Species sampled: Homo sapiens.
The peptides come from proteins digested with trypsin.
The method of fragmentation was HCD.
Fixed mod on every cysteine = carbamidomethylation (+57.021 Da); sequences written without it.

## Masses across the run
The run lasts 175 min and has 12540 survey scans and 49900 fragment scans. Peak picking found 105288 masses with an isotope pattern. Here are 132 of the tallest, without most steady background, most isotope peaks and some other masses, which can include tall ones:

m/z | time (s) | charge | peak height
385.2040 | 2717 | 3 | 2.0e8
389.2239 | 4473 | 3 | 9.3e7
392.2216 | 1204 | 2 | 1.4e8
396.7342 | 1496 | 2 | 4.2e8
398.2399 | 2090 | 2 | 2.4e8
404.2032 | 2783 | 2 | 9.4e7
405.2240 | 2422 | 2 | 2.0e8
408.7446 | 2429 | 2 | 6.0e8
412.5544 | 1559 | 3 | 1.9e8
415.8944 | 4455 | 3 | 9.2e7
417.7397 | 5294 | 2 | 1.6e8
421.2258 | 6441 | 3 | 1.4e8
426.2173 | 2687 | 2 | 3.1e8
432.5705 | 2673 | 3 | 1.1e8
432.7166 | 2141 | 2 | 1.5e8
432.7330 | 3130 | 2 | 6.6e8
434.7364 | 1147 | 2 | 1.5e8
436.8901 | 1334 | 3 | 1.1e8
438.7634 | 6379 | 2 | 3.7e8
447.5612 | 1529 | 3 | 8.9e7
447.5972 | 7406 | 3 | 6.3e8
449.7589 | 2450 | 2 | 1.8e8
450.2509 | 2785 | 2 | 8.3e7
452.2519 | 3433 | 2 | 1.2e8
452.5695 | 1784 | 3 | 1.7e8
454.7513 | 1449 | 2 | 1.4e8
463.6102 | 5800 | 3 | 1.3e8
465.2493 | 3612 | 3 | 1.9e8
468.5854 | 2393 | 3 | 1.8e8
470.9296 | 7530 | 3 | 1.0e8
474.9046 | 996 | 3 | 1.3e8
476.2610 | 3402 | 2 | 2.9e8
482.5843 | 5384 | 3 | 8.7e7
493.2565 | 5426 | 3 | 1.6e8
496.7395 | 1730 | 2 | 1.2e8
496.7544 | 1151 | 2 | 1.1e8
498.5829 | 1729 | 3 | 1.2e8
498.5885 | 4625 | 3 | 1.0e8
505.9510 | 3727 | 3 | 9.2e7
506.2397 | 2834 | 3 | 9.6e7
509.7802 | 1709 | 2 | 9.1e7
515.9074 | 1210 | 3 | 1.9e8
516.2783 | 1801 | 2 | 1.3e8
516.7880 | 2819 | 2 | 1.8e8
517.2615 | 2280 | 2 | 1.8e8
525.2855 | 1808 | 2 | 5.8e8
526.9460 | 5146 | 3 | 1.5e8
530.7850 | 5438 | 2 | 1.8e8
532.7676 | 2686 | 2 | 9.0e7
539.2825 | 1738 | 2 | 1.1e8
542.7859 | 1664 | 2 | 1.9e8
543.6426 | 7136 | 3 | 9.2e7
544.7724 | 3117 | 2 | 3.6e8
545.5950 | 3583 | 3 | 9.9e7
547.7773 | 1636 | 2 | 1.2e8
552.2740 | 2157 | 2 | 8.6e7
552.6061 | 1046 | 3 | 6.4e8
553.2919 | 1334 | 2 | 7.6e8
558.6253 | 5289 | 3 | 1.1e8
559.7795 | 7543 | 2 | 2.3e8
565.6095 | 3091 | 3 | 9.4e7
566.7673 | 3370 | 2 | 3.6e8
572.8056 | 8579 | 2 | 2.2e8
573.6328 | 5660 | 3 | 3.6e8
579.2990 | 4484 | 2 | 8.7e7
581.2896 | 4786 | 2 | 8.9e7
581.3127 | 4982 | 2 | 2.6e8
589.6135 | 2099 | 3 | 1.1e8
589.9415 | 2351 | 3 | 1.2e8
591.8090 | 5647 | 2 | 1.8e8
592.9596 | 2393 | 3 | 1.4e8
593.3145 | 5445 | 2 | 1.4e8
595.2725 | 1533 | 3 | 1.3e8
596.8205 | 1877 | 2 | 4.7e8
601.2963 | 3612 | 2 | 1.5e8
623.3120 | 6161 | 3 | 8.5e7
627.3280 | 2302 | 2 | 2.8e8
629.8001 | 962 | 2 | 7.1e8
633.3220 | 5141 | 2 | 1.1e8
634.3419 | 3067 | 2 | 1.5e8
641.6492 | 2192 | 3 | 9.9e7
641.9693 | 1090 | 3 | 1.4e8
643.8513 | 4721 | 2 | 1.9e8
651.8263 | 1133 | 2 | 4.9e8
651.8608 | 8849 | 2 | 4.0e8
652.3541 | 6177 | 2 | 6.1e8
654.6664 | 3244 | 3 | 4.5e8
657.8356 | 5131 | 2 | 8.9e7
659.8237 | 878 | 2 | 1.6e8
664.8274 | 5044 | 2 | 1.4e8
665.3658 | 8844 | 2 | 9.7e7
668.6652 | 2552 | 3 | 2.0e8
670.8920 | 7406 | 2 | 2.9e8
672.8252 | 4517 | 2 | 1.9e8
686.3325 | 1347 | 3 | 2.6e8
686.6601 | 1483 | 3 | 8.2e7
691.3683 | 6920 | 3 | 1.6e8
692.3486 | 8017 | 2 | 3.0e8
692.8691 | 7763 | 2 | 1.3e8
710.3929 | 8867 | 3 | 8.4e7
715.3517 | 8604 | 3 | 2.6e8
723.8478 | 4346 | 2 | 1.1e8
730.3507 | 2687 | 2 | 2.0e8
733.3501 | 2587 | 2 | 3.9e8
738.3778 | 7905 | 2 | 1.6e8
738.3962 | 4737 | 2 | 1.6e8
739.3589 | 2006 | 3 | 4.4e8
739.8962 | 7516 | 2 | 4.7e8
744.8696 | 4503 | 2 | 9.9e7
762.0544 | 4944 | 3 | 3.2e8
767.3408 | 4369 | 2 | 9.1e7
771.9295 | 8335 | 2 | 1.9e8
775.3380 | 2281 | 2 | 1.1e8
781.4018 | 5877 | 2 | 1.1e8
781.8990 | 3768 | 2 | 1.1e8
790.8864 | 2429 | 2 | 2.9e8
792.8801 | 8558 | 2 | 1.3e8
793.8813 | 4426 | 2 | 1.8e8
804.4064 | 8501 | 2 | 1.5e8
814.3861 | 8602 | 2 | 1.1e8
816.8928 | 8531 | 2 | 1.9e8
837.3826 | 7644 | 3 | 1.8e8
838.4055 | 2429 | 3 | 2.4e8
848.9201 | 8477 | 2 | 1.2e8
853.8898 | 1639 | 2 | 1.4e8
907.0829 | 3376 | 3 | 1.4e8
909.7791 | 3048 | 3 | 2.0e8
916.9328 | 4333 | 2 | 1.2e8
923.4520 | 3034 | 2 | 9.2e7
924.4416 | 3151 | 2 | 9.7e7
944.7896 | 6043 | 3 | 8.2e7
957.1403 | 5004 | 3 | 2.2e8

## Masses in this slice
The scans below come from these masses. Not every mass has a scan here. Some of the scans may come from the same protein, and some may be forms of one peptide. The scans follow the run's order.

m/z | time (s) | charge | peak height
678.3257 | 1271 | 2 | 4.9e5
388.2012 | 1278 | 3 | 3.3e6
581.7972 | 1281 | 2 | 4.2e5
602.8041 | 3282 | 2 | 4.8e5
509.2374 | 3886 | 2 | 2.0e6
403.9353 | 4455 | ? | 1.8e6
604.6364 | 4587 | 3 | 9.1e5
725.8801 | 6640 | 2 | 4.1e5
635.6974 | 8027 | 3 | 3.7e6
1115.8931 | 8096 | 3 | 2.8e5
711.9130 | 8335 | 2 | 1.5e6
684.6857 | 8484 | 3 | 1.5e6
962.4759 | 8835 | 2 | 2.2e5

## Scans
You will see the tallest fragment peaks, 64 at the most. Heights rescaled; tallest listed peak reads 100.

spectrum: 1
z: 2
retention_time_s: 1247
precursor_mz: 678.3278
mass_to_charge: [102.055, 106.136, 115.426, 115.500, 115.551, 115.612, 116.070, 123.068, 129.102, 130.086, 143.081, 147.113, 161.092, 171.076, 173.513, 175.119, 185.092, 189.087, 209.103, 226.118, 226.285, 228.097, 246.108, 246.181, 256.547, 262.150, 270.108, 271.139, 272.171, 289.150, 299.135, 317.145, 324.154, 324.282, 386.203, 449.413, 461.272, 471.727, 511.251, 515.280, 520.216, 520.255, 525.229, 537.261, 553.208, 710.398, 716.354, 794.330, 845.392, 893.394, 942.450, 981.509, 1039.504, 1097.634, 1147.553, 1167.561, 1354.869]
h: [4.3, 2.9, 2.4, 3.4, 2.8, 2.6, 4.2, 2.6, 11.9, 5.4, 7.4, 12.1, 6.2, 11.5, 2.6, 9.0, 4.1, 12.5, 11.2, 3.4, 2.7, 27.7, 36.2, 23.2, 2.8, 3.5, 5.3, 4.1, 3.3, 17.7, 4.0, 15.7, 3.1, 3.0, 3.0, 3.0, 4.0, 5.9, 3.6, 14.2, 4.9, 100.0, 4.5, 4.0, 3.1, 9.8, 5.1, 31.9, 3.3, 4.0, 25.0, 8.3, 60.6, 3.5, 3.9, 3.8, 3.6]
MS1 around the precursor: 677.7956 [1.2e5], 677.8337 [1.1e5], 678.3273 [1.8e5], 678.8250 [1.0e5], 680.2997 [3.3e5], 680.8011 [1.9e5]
First choice: TSGAPPESNPGDVK (99%)
From: Neurofascin (NFASC, O94856)
Fragment annotation: 520.255: y10 2+ | 1039.504: y10 | 246.108: b3 | 228.097: b3-H2O | 942.450: y9 | 246.181: y2 | 289.150: a4 | 317.145: b4 | 515.280: y5 | 189.087: b2 | 147.113: y1 | 129.102: y1-H2O | 171.076: b2-H2O | 161.092: a2 | 471.727: y9 2+ | 130.086: y1-NH3 | 270.108: int. PGD | 716.354: y7 | 525.229: int. PPESN | 102.055: E immonium | 299.135: b4-H2O | 1167.561: y12 | 511.251: b6 | 226.118: int. GAP | 845.392: y8 | 324.154: int. PPE

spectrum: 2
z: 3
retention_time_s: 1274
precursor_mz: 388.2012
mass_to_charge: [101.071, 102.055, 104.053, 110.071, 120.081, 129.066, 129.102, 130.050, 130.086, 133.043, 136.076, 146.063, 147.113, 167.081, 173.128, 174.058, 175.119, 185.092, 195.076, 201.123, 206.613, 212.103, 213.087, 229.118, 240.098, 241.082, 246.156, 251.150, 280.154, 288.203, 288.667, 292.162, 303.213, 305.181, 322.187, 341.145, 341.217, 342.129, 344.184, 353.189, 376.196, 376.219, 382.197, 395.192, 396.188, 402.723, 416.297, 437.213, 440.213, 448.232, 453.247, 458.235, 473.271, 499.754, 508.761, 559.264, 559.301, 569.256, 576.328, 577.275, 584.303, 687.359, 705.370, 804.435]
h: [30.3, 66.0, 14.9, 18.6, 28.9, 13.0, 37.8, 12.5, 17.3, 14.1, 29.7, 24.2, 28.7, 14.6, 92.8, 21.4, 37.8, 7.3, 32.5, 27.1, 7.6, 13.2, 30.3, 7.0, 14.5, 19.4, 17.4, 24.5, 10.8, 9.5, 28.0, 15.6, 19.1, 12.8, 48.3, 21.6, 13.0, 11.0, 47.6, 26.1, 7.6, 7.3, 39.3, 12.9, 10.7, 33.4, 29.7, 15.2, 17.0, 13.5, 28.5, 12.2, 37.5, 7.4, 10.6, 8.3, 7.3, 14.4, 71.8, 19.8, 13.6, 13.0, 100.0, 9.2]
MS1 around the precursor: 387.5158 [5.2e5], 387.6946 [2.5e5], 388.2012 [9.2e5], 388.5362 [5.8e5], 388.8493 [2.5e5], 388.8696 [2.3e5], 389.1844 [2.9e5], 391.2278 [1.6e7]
First choice: QETVECLRK (99%)
From: Calcium/calmodulin-dependent protein kinase type II subunit gamma (CAMK2G, Q13555)
Fragment annotation: 705.370: y5 | 173.128: int. TV-CO | 576.328: y4 | 102.055: E immonium | 344.184: y5-H2O 2+ | 382.197: precursor-H2O 3+ | 129.102: y1-H2O | 402.723: y6 2+ | 101.071: a1 | 416.297: y3 | 147.113: y1 | 453.247: y7 2+ | 288.667: y4 2+ | 201.123: int. TV | 353.189: y5 2+ | 341.145: b3-H2O | 241.082: b2-NH3 | 303.213: y2 | 130.086: y1-NH3 | 440.213: b4-H2O | 240.098: b2-H2O | 569.256: b5-H2O | 133.043: C(cam) immonium | 687.359: y5-H2O | 342.129: b3-NH3 | 280.154: y4-NH3 2+ | 508.761: y8-H2O 2+ | 804.435: y6 | 559.264: int. ECLR | 559.301: y4-NH3 | 229.118: int. VE

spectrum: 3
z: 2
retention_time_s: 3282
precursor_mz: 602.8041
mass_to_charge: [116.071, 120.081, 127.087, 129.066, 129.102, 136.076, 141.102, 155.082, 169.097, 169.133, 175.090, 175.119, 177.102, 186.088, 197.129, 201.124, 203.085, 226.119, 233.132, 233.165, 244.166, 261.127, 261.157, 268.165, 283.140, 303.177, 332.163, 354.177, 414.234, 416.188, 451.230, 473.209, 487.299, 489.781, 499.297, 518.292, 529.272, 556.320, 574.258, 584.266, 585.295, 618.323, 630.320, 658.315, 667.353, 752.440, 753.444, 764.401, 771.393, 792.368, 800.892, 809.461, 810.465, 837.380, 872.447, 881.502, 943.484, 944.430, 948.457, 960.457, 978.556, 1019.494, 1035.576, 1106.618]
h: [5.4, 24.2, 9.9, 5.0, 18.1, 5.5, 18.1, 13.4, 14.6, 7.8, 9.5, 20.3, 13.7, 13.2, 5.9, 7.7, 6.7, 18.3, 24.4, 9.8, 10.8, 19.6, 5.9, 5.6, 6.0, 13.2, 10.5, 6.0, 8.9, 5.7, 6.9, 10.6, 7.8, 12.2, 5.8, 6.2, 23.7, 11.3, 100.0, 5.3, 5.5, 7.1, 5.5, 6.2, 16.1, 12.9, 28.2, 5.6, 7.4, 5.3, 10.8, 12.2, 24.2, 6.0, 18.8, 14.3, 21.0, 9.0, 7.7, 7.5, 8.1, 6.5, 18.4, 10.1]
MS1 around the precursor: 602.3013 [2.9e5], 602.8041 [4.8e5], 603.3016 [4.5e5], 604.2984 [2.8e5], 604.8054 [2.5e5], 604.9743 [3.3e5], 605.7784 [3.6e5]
First choice: M[Oxidation]LATLEPEQR at M+1 (85%)
From: Delta-1-pyrroline-5-carboxylate synthase (ALDH18A1, P54886)
Fragment annotation: 233.132: a2 | 529.272: y4 | 943.484: y8 | 175.119: y1 | 261.127: b2 | 872.447: y7 | 303.177: y2 | 332.163: b3 | 771.393: y6 | 658.315: y5 | 197.129: b2-CH4SO | 268.165: b3-CH4SO

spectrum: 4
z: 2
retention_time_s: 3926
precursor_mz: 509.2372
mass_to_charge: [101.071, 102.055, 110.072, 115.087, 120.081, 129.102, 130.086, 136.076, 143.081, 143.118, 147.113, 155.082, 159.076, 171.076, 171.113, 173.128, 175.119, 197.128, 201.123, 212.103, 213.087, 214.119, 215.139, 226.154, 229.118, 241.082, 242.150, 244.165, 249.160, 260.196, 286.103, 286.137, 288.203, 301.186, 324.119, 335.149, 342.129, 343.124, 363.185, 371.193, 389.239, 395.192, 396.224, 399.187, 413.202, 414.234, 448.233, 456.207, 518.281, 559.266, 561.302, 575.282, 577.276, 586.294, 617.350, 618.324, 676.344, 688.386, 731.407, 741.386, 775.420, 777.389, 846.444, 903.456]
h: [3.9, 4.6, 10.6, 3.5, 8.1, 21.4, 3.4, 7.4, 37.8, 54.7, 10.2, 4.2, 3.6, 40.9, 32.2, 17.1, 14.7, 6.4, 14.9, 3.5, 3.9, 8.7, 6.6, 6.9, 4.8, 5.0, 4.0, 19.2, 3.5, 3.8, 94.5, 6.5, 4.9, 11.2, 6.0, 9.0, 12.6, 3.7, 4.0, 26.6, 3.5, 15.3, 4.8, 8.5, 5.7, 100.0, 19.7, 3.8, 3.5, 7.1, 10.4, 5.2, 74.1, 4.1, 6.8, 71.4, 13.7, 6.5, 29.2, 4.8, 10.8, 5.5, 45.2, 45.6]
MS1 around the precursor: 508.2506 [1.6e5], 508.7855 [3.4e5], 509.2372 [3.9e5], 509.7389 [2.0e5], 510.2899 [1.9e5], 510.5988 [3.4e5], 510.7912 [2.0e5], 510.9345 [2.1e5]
First choice: [Gln->pyro-Glu]-QETVECLR (99%)
From: Calcium/calmodulin-dependent protein kinase type II subunit gamma (CAMK2G, Q13555)
Fragment annotation: 577.276: y4 | 448.233: y3 | 175.119: y1 | 676.344: y5 | 342.129: b3 | 559.266: y4-H2O | 324.119: b3-H2O | 777.389: y6 | 241.082: b2 | 288.203: y2 | 102.055: E immonium | 101.071: Q immonium | 213.087: a2

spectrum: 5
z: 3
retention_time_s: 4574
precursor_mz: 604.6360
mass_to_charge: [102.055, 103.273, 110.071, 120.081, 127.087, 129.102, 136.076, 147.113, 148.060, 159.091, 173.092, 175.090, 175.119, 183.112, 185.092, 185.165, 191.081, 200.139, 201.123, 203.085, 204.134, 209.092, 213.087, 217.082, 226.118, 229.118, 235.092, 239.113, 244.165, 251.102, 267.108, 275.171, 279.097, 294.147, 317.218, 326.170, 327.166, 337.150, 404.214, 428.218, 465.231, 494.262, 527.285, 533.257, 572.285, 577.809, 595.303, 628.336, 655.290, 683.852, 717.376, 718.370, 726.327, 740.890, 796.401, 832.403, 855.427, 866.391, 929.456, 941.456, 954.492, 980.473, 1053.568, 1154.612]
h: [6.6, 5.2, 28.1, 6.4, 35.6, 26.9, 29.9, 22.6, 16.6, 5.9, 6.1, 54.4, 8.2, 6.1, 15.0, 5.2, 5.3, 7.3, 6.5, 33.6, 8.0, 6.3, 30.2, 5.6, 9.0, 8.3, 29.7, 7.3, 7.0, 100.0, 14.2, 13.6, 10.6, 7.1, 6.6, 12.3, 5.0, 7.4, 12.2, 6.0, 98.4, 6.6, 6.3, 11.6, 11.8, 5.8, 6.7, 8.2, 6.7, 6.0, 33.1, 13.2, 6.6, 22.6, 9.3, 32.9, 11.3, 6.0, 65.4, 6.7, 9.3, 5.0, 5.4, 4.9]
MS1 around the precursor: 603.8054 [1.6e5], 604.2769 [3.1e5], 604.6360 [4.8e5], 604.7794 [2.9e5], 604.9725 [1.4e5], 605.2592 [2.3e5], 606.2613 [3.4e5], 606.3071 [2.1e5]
First choice: AMEPQTTVVHNATDGIK (99%)
From: Calcium/calmodulin-dependent protein kinase type II subunit gamma (CAMK2G, Q13555)
Fragment annotation: 175.090: a2 | 203.085: b2 | 110.071: H immonium | 129.102: y1-H2O | 147.113: y1 | 740.890: y14 2+ | 718.370: y7 | 855.427: y8 | 796.401: y15-H2O 2+ | 954.492: y9 | 628.336: y12 2+ | 494.262: y14 3+ | 317.218: y3 | 102.055: E immonium | 527.285: y10 2+ | 428.218: y8 2+ | 683.852: y13-NH3 2+ | 577.809: y11 2+ | 1053.568: y10 | 327.166: int. PQT | 1154.612: y11

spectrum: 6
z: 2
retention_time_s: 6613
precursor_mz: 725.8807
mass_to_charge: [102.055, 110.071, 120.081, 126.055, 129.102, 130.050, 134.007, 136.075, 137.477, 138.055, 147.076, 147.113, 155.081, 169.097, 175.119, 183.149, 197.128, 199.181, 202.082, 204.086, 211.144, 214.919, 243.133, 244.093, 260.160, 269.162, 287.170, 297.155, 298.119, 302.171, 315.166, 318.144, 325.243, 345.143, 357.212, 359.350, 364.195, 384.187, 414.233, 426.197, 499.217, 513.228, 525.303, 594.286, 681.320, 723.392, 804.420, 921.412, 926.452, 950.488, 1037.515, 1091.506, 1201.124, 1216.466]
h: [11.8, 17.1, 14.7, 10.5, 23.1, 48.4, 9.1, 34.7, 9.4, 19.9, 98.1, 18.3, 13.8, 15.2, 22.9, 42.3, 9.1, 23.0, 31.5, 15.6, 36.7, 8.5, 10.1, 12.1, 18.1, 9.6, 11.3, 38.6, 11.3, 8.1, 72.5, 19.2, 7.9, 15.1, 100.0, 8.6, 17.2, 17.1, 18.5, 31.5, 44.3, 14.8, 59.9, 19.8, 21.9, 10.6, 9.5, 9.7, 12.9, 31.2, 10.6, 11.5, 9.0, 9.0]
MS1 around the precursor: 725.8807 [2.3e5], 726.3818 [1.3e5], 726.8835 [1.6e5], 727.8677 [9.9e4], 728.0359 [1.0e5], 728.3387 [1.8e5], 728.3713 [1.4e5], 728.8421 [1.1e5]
First choice: NSLVSPAQEPAPLQ (99%)
From: Calcium/calmodulin-dependent protein kinase type II subunit gamma (CAMK2G, Q13555)
Fragment annotation: 357.212: y3 | 147.076: y1 | 315.166: b3 | 525.303: y5 | 130.050: y1-NH3 | 183.149: int. PL-CO | 297.155: b3-H2O | 211.144: int. PL | 426.197: int. PAQE | 202.082: b2 | 950.488: y9 | 594.286: int. PAQEPA | 414.233: b4 | 260.160: y2 | 384.187: int. SPAQ | 169.097: int. PA | 926.452: b9 | 102.055: E immonium | 287.170: a3 | 1037.515: y10 | 243.133: y2-NH3

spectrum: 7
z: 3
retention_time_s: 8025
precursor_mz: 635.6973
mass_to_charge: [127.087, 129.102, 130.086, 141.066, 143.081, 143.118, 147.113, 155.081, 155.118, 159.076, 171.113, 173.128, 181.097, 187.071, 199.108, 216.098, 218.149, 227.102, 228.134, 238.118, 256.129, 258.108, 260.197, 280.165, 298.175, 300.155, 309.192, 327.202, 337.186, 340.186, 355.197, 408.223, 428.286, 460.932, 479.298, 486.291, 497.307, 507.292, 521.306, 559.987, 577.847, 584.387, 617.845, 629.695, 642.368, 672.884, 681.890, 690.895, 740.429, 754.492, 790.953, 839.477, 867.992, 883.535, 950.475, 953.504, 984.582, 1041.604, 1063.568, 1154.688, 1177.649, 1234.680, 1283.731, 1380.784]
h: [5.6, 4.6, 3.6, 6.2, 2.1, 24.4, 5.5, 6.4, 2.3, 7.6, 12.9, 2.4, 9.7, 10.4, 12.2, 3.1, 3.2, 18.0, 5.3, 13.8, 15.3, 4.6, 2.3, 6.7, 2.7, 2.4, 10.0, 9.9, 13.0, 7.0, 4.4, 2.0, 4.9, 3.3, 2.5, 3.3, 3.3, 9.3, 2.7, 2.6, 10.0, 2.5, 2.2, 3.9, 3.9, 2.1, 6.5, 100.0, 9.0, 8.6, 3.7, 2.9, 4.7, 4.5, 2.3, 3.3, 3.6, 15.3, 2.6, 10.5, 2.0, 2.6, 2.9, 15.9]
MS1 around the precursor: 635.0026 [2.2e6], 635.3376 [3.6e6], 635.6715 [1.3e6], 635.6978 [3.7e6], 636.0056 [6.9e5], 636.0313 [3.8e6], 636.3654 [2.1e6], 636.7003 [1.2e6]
First choice: GLGPTVPELGTEGLRPLAK (99%)
From: Isochorismatase domain-containing protein 2 (ISOC2, Q96AB3)
Fragment annotation: 690.895: y13 2+ | 143.118: a2 | 227.102: int. PE | 1380.784: y13 | 256.129: int. GPT | 1041.604: y10 | 238.118: int. GPT-H2O | 171.113: b2 | 199.108: int. PT | 1154.688: y11 | 187.071: int. EG | 577.847: y11 2+ | 181.097: int. PT-H2O | 507.292: b6-H2O | 740.429: y14 2+ | 754.492: y7 | 159.076: int. GT | 340.186: int. PEL | 280.165: int. PTV-H2O | 681.890: y13-H2O 2+ | 155.081: int. GP | 141.066: int. GT-H2O | 127.087: int. GP-CO | 147.113: y1 | 228.134: b3 | 428.286: y4 | 867.992: y17 2+ | 129.102: y1-H2O | 883.535: y8 | 355.197: int. GPTV | 629.695: precursor-H2O 3+ | 642.368: y12 2+ | 790.953: y15 2+ | 984.582: y9 | 130.086: y1-NH3 | 218.149: y2 | 839.477: y16 2+ | 1283.731: y12 | 521.306: y10 2+ | 298.175: int. PTV | 559.987: y16 3+ | 584.387: y5 | 300.155: int. ELG | 408.223: b5-H2O

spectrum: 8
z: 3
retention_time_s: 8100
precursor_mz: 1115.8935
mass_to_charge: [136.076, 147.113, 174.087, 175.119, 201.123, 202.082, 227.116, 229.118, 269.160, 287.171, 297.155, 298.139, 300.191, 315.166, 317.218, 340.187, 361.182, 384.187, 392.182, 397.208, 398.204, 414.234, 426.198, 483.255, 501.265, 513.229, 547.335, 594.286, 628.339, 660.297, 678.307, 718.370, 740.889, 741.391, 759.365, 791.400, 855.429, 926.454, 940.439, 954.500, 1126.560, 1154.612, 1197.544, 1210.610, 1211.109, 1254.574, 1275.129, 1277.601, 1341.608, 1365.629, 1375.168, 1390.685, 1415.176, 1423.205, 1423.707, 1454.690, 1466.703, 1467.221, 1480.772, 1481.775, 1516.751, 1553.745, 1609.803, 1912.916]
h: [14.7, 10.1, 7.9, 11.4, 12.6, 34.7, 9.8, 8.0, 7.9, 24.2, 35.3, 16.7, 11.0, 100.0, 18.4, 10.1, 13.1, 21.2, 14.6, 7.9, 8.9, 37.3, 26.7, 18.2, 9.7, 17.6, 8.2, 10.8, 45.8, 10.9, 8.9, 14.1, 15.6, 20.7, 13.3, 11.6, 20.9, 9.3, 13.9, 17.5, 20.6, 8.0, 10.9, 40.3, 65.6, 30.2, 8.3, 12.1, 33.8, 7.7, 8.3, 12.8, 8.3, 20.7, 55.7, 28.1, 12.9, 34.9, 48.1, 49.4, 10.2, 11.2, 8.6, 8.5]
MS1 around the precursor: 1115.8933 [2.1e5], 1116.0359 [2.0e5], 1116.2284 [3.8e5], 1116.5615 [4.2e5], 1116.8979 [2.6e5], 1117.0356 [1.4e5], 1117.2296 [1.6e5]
Against scan 5, this peptide measures about 1533.77 Da heavier. Recurring here: that scan's y1, y3, y7, y8, y9, y11, y12 2+ and y14 2+.
First choice: NSLVSPAQEPAPLQ[Deamidated]TAMEPQTTVVHNATDGIK (90%)
From: Calcium/calmodulin-dependent protein kinase type II subunit gamma (CAMK2G, Q13555)
Fragment annotation: 315.166: b3 | 1211.109: y23 2+ M+1 | 1423.707: y27 2+ M+1 | 1481.775: y14 M+1 | 1480.772: y14 | 628.339: y12 2+ | 1210.610: y23 2+ | 414.234: b4 | 297.155: b3-H2O | 202.082: b2 | 426.198: int. PAQE | 287.171: a3 | 384.187: int. SPAQ | 855.429: y8 | 1423.205: y27 2+ | 741.391: y14 2+ M+1 | 1126.560: y21 2+ | 317.218: y3 | 483.255: b5-H2O | 954.500: y9 | 298.139: b3-NH3 | 740.889: y14 2+ | 718.370: y7 | 1466.703: y28 2+ | 201.123: int. SL | 300.191: y3-NH3 | 594.286: int. PAQEPA | 1516.751: b15-H2O | 147.113: y1 | 340.187: int. PLQ[Deamidated] | 501.265: b5 | 926.454: b9 | 1609.803: y15 | 1275.129: y24 2+ | 1154.612: y11 | 397.208: b4-NH3 | 174.087: a2

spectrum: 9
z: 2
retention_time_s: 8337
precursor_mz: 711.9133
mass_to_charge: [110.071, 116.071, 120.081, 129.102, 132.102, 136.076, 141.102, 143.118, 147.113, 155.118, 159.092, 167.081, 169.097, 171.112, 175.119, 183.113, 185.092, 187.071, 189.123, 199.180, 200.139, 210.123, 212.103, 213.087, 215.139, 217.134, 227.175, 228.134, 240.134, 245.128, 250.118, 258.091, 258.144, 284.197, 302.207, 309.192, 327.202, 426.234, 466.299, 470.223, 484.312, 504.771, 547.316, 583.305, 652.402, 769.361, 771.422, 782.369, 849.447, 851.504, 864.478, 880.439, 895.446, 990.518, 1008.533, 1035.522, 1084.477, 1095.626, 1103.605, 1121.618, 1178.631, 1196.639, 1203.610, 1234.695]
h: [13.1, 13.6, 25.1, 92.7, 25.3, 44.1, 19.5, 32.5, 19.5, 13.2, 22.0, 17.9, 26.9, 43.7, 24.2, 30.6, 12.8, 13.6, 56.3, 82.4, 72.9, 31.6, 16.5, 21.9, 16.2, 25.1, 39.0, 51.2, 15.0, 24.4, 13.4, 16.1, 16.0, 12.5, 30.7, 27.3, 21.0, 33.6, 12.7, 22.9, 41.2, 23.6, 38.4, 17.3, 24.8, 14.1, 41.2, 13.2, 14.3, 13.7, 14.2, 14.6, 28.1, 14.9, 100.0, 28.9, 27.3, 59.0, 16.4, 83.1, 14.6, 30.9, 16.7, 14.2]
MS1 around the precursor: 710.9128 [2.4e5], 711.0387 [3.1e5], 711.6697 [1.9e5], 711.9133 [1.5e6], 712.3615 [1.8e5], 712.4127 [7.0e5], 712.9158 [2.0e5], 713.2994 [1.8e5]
First choice: LIKEPAPDSGLLGL (99%)
From: Isochorismatase domain-containing protein 2 (ISOC2, Q96AB3)
Fragment annotation: 1008.533: b10 | 1121.618: b11 | 199.180: a2 | 189.123: y2 | 171.112: y2-H2O | 484.312: b4 | 771.422: y8 | 227.175: b2 | 426.234: int. KEPA | 1196.639: y12 | 302.207: y3 | 132.102: y1 | 652.402: b6 | 504.771: b10 2+ | 470.223: int. PDSGL | 583.305: int. PDSGLL | 1103.605: b11-H2O | 258.144: int. SGL | 240.134: int. SGL-H2O | 990.518: b10-H2O | 1178.631: y12-H2O | 864.478: b8 | 1234.695: b12 | 466.299: b4-H2O | 284.197: y3-H2O

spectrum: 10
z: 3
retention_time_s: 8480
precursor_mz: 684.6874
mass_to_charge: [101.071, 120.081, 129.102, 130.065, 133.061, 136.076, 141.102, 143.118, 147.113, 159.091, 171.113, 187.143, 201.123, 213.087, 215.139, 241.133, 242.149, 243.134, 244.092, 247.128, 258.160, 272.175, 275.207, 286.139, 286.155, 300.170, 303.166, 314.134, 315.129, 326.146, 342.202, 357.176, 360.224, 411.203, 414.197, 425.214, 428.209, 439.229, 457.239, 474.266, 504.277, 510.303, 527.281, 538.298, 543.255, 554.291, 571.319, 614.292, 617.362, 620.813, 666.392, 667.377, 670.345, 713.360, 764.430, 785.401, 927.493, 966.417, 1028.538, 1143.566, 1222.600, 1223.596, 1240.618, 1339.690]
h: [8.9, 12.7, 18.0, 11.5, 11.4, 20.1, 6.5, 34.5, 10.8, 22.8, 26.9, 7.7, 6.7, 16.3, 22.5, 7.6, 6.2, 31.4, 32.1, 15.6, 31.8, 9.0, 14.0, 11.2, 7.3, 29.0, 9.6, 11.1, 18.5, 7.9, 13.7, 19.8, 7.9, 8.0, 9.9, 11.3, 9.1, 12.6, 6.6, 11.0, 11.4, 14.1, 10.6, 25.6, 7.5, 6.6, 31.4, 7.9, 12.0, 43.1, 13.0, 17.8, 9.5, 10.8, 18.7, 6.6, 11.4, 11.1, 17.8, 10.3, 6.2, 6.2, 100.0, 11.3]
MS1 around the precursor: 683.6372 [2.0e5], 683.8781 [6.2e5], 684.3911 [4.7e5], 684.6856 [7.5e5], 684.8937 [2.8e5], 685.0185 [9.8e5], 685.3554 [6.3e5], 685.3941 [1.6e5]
First choice: VADQLWVPDTYFLNDKK (99%)
From: Gamma-aminobutyric acid receptor subunit beta-2 (GABRB2, P47870) (or a close relative)
Fragment annotation: 1240.618: y10 | 620.813: y10 2+ | 143.118: a2 | 244.092: int. DQ | 258.160: int. WV-CO | 300.170: int. LW | 171.113: b2 | 159.091: W immonium | 136.076: Y immonium | 357.176: int. DQL | 764.430: y6 | 315.129: int. ADQ | 129.102: y1-H2O | 1028.538: y8 | 213.087: int. PD | 275.207: y2 | 120.081: F immonium | 617.362: y5 | 504.277: y4 | 927.493: y7 | 1339.690: y11 | 286.139: b3 | 314.134: int. PDT | 147.113: y1 | 713.360: b6 | 527.281: b5 | 1143.566: y9 | 414.197: b4 | 670.345: y11 2+ | 272.175: int. LW-CO | 101.071: Q immonium | 543.255: int. DQLW | 286.155: int. WV | 242.149: int. QL | 1223.596: y10-NH3 | 1222.600: y10-H2O

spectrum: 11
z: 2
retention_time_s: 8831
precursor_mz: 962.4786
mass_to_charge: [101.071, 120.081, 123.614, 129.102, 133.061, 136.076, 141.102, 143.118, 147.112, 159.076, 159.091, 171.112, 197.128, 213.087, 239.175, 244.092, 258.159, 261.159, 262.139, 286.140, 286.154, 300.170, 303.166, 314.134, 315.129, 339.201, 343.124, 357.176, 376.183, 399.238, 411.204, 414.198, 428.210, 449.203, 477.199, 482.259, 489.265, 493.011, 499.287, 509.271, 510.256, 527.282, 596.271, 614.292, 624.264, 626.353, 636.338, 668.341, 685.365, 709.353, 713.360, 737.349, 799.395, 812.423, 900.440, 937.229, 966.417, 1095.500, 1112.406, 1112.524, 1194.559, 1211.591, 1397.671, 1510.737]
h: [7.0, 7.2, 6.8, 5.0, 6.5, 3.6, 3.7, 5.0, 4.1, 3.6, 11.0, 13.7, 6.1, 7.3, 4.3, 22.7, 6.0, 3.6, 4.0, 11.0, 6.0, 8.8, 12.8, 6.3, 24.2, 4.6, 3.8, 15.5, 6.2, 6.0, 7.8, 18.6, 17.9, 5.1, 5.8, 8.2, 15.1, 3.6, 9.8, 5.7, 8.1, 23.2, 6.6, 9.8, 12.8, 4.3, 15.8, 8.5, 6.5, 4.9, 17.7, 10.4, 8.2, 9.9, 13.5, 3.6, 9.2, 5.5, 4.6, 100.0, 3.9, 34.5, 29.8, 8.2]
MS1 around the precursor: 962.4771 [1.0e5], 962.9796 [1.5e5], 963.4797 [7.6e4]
Relative to scan 10, this peptide measures about 128.10 Da lighter. Recurring here: scan 10's b2, b3, b4, b5, b6 and y1. Shifted by that mass: that scan's y4 to 376.183 (y3 here), y5 to 489.265 (y4 here), y6 to 636.338 (y5 here), y7 to 799.395 (y6 here), y8 to 900.440 (y7 here).
First choice: VADQLWVPDTYFLNDK (99%)
From: Gamma-aminobutyric acid receptor subunit beta-2 (GABRB2, P47870) (or a close relative)
Fragment annotation: 1112.524: y9 | 1211.591: y10 | 1397.671: y11 | 315.129: int. ADQ | 527.282: b5 | 244.092: int. DQ | 414.198: b4 | 428.210: int. ADQL | 713.360: b6 | 636.338: y5 | 357.176: int. DQL | 489.265: y4 | 171.112: b2 | 900.440: y7 | 624.264: int. PDTYF | 159.091: W immonium | 286.140: b3 | 737.349: int. PDTYFL | 812.423: b7 | 499.287: a5 | 300.170: int. LW | 799.395: y6 | 510.256: b5-NH3 | 213.087: int. PD | 120.081: F immonium | 101.071: Q immonium | 685.365: a6 | 314.134: int. PDT | 376.183: y3 | 197.128: int. VP | 258.159: int. WV-CO | 286.154: int. WV | 399.238: int. LWV | 477.199: int. PDTY | 509.271: b5-H2O | 1095.500: y9-NH3 | 129.102: y1-H2O | 143.118: a2 | 147.112: y1 | 262.139: y2 | 1194.559: y10-NH3 | 261.159: int. FL | 136.076: Y immonium

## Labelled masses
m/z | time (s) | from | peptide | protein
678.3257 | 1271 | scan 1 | TSGAPPESNPGDVK | NFASC
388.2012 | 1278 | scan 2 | QETVECLRK | CAMK2G
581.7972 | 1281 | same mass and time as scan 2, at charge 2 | QETVECLRK | CAMK2G
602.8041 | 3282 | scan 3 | M[Oxidation]LATLEPEQR at M+1 | ALDH18A1
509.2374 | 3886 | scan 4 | [Gln->pyro-Glu]-QETVECLR | CAMK2G
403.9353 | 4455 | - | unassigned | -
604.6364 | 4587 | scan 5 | AMEPQTTVVHNATDGIK | CAMK2G
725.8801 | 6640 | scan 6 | NSLVSPAQEPAPLQ | CAMK2G
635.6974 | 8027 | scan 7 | GLGPTVPELGTEGLRPLAK | ISOC2
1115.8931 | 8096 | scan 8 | NSLVSPAQEPAPLQ[Deamidated]TAMEPQTTVVHNATDGIK | CAMK2G
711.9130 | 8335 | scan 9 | LIKEPAPDSGLLGL | ISOC2
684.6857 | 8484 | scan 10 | VADQLWVPDTYFLNDKK | GABRB2 (or a close relative)
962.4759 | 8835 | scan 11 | VADQLWVPDTYFLNDK | GABRB2 (or a close relative)

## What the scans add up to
- Scans 2, 4, 5, 6 and 8: 5 peptides of Calcium/calmodulin-dependent protein kinase type II subunit gamma (CAMK2G, Q13555). These scans cover residues 285-293 and 348-379 of its 558 residues.
- Scans 7 and 9: 2 peptides of Isochorismatase domain-containing protein 2 (ISOC2, Q96AB3). These scans cover residues 64-82 and 183-196 of its 205 residues.
- Scans 10 and 11: 2 peptides of Gamma-aminobutyric acid receptor subunit beta-2 (GABRB2, P47870). These scans cover residues 111-127 of its 512 residues. Each could also come from a close relative.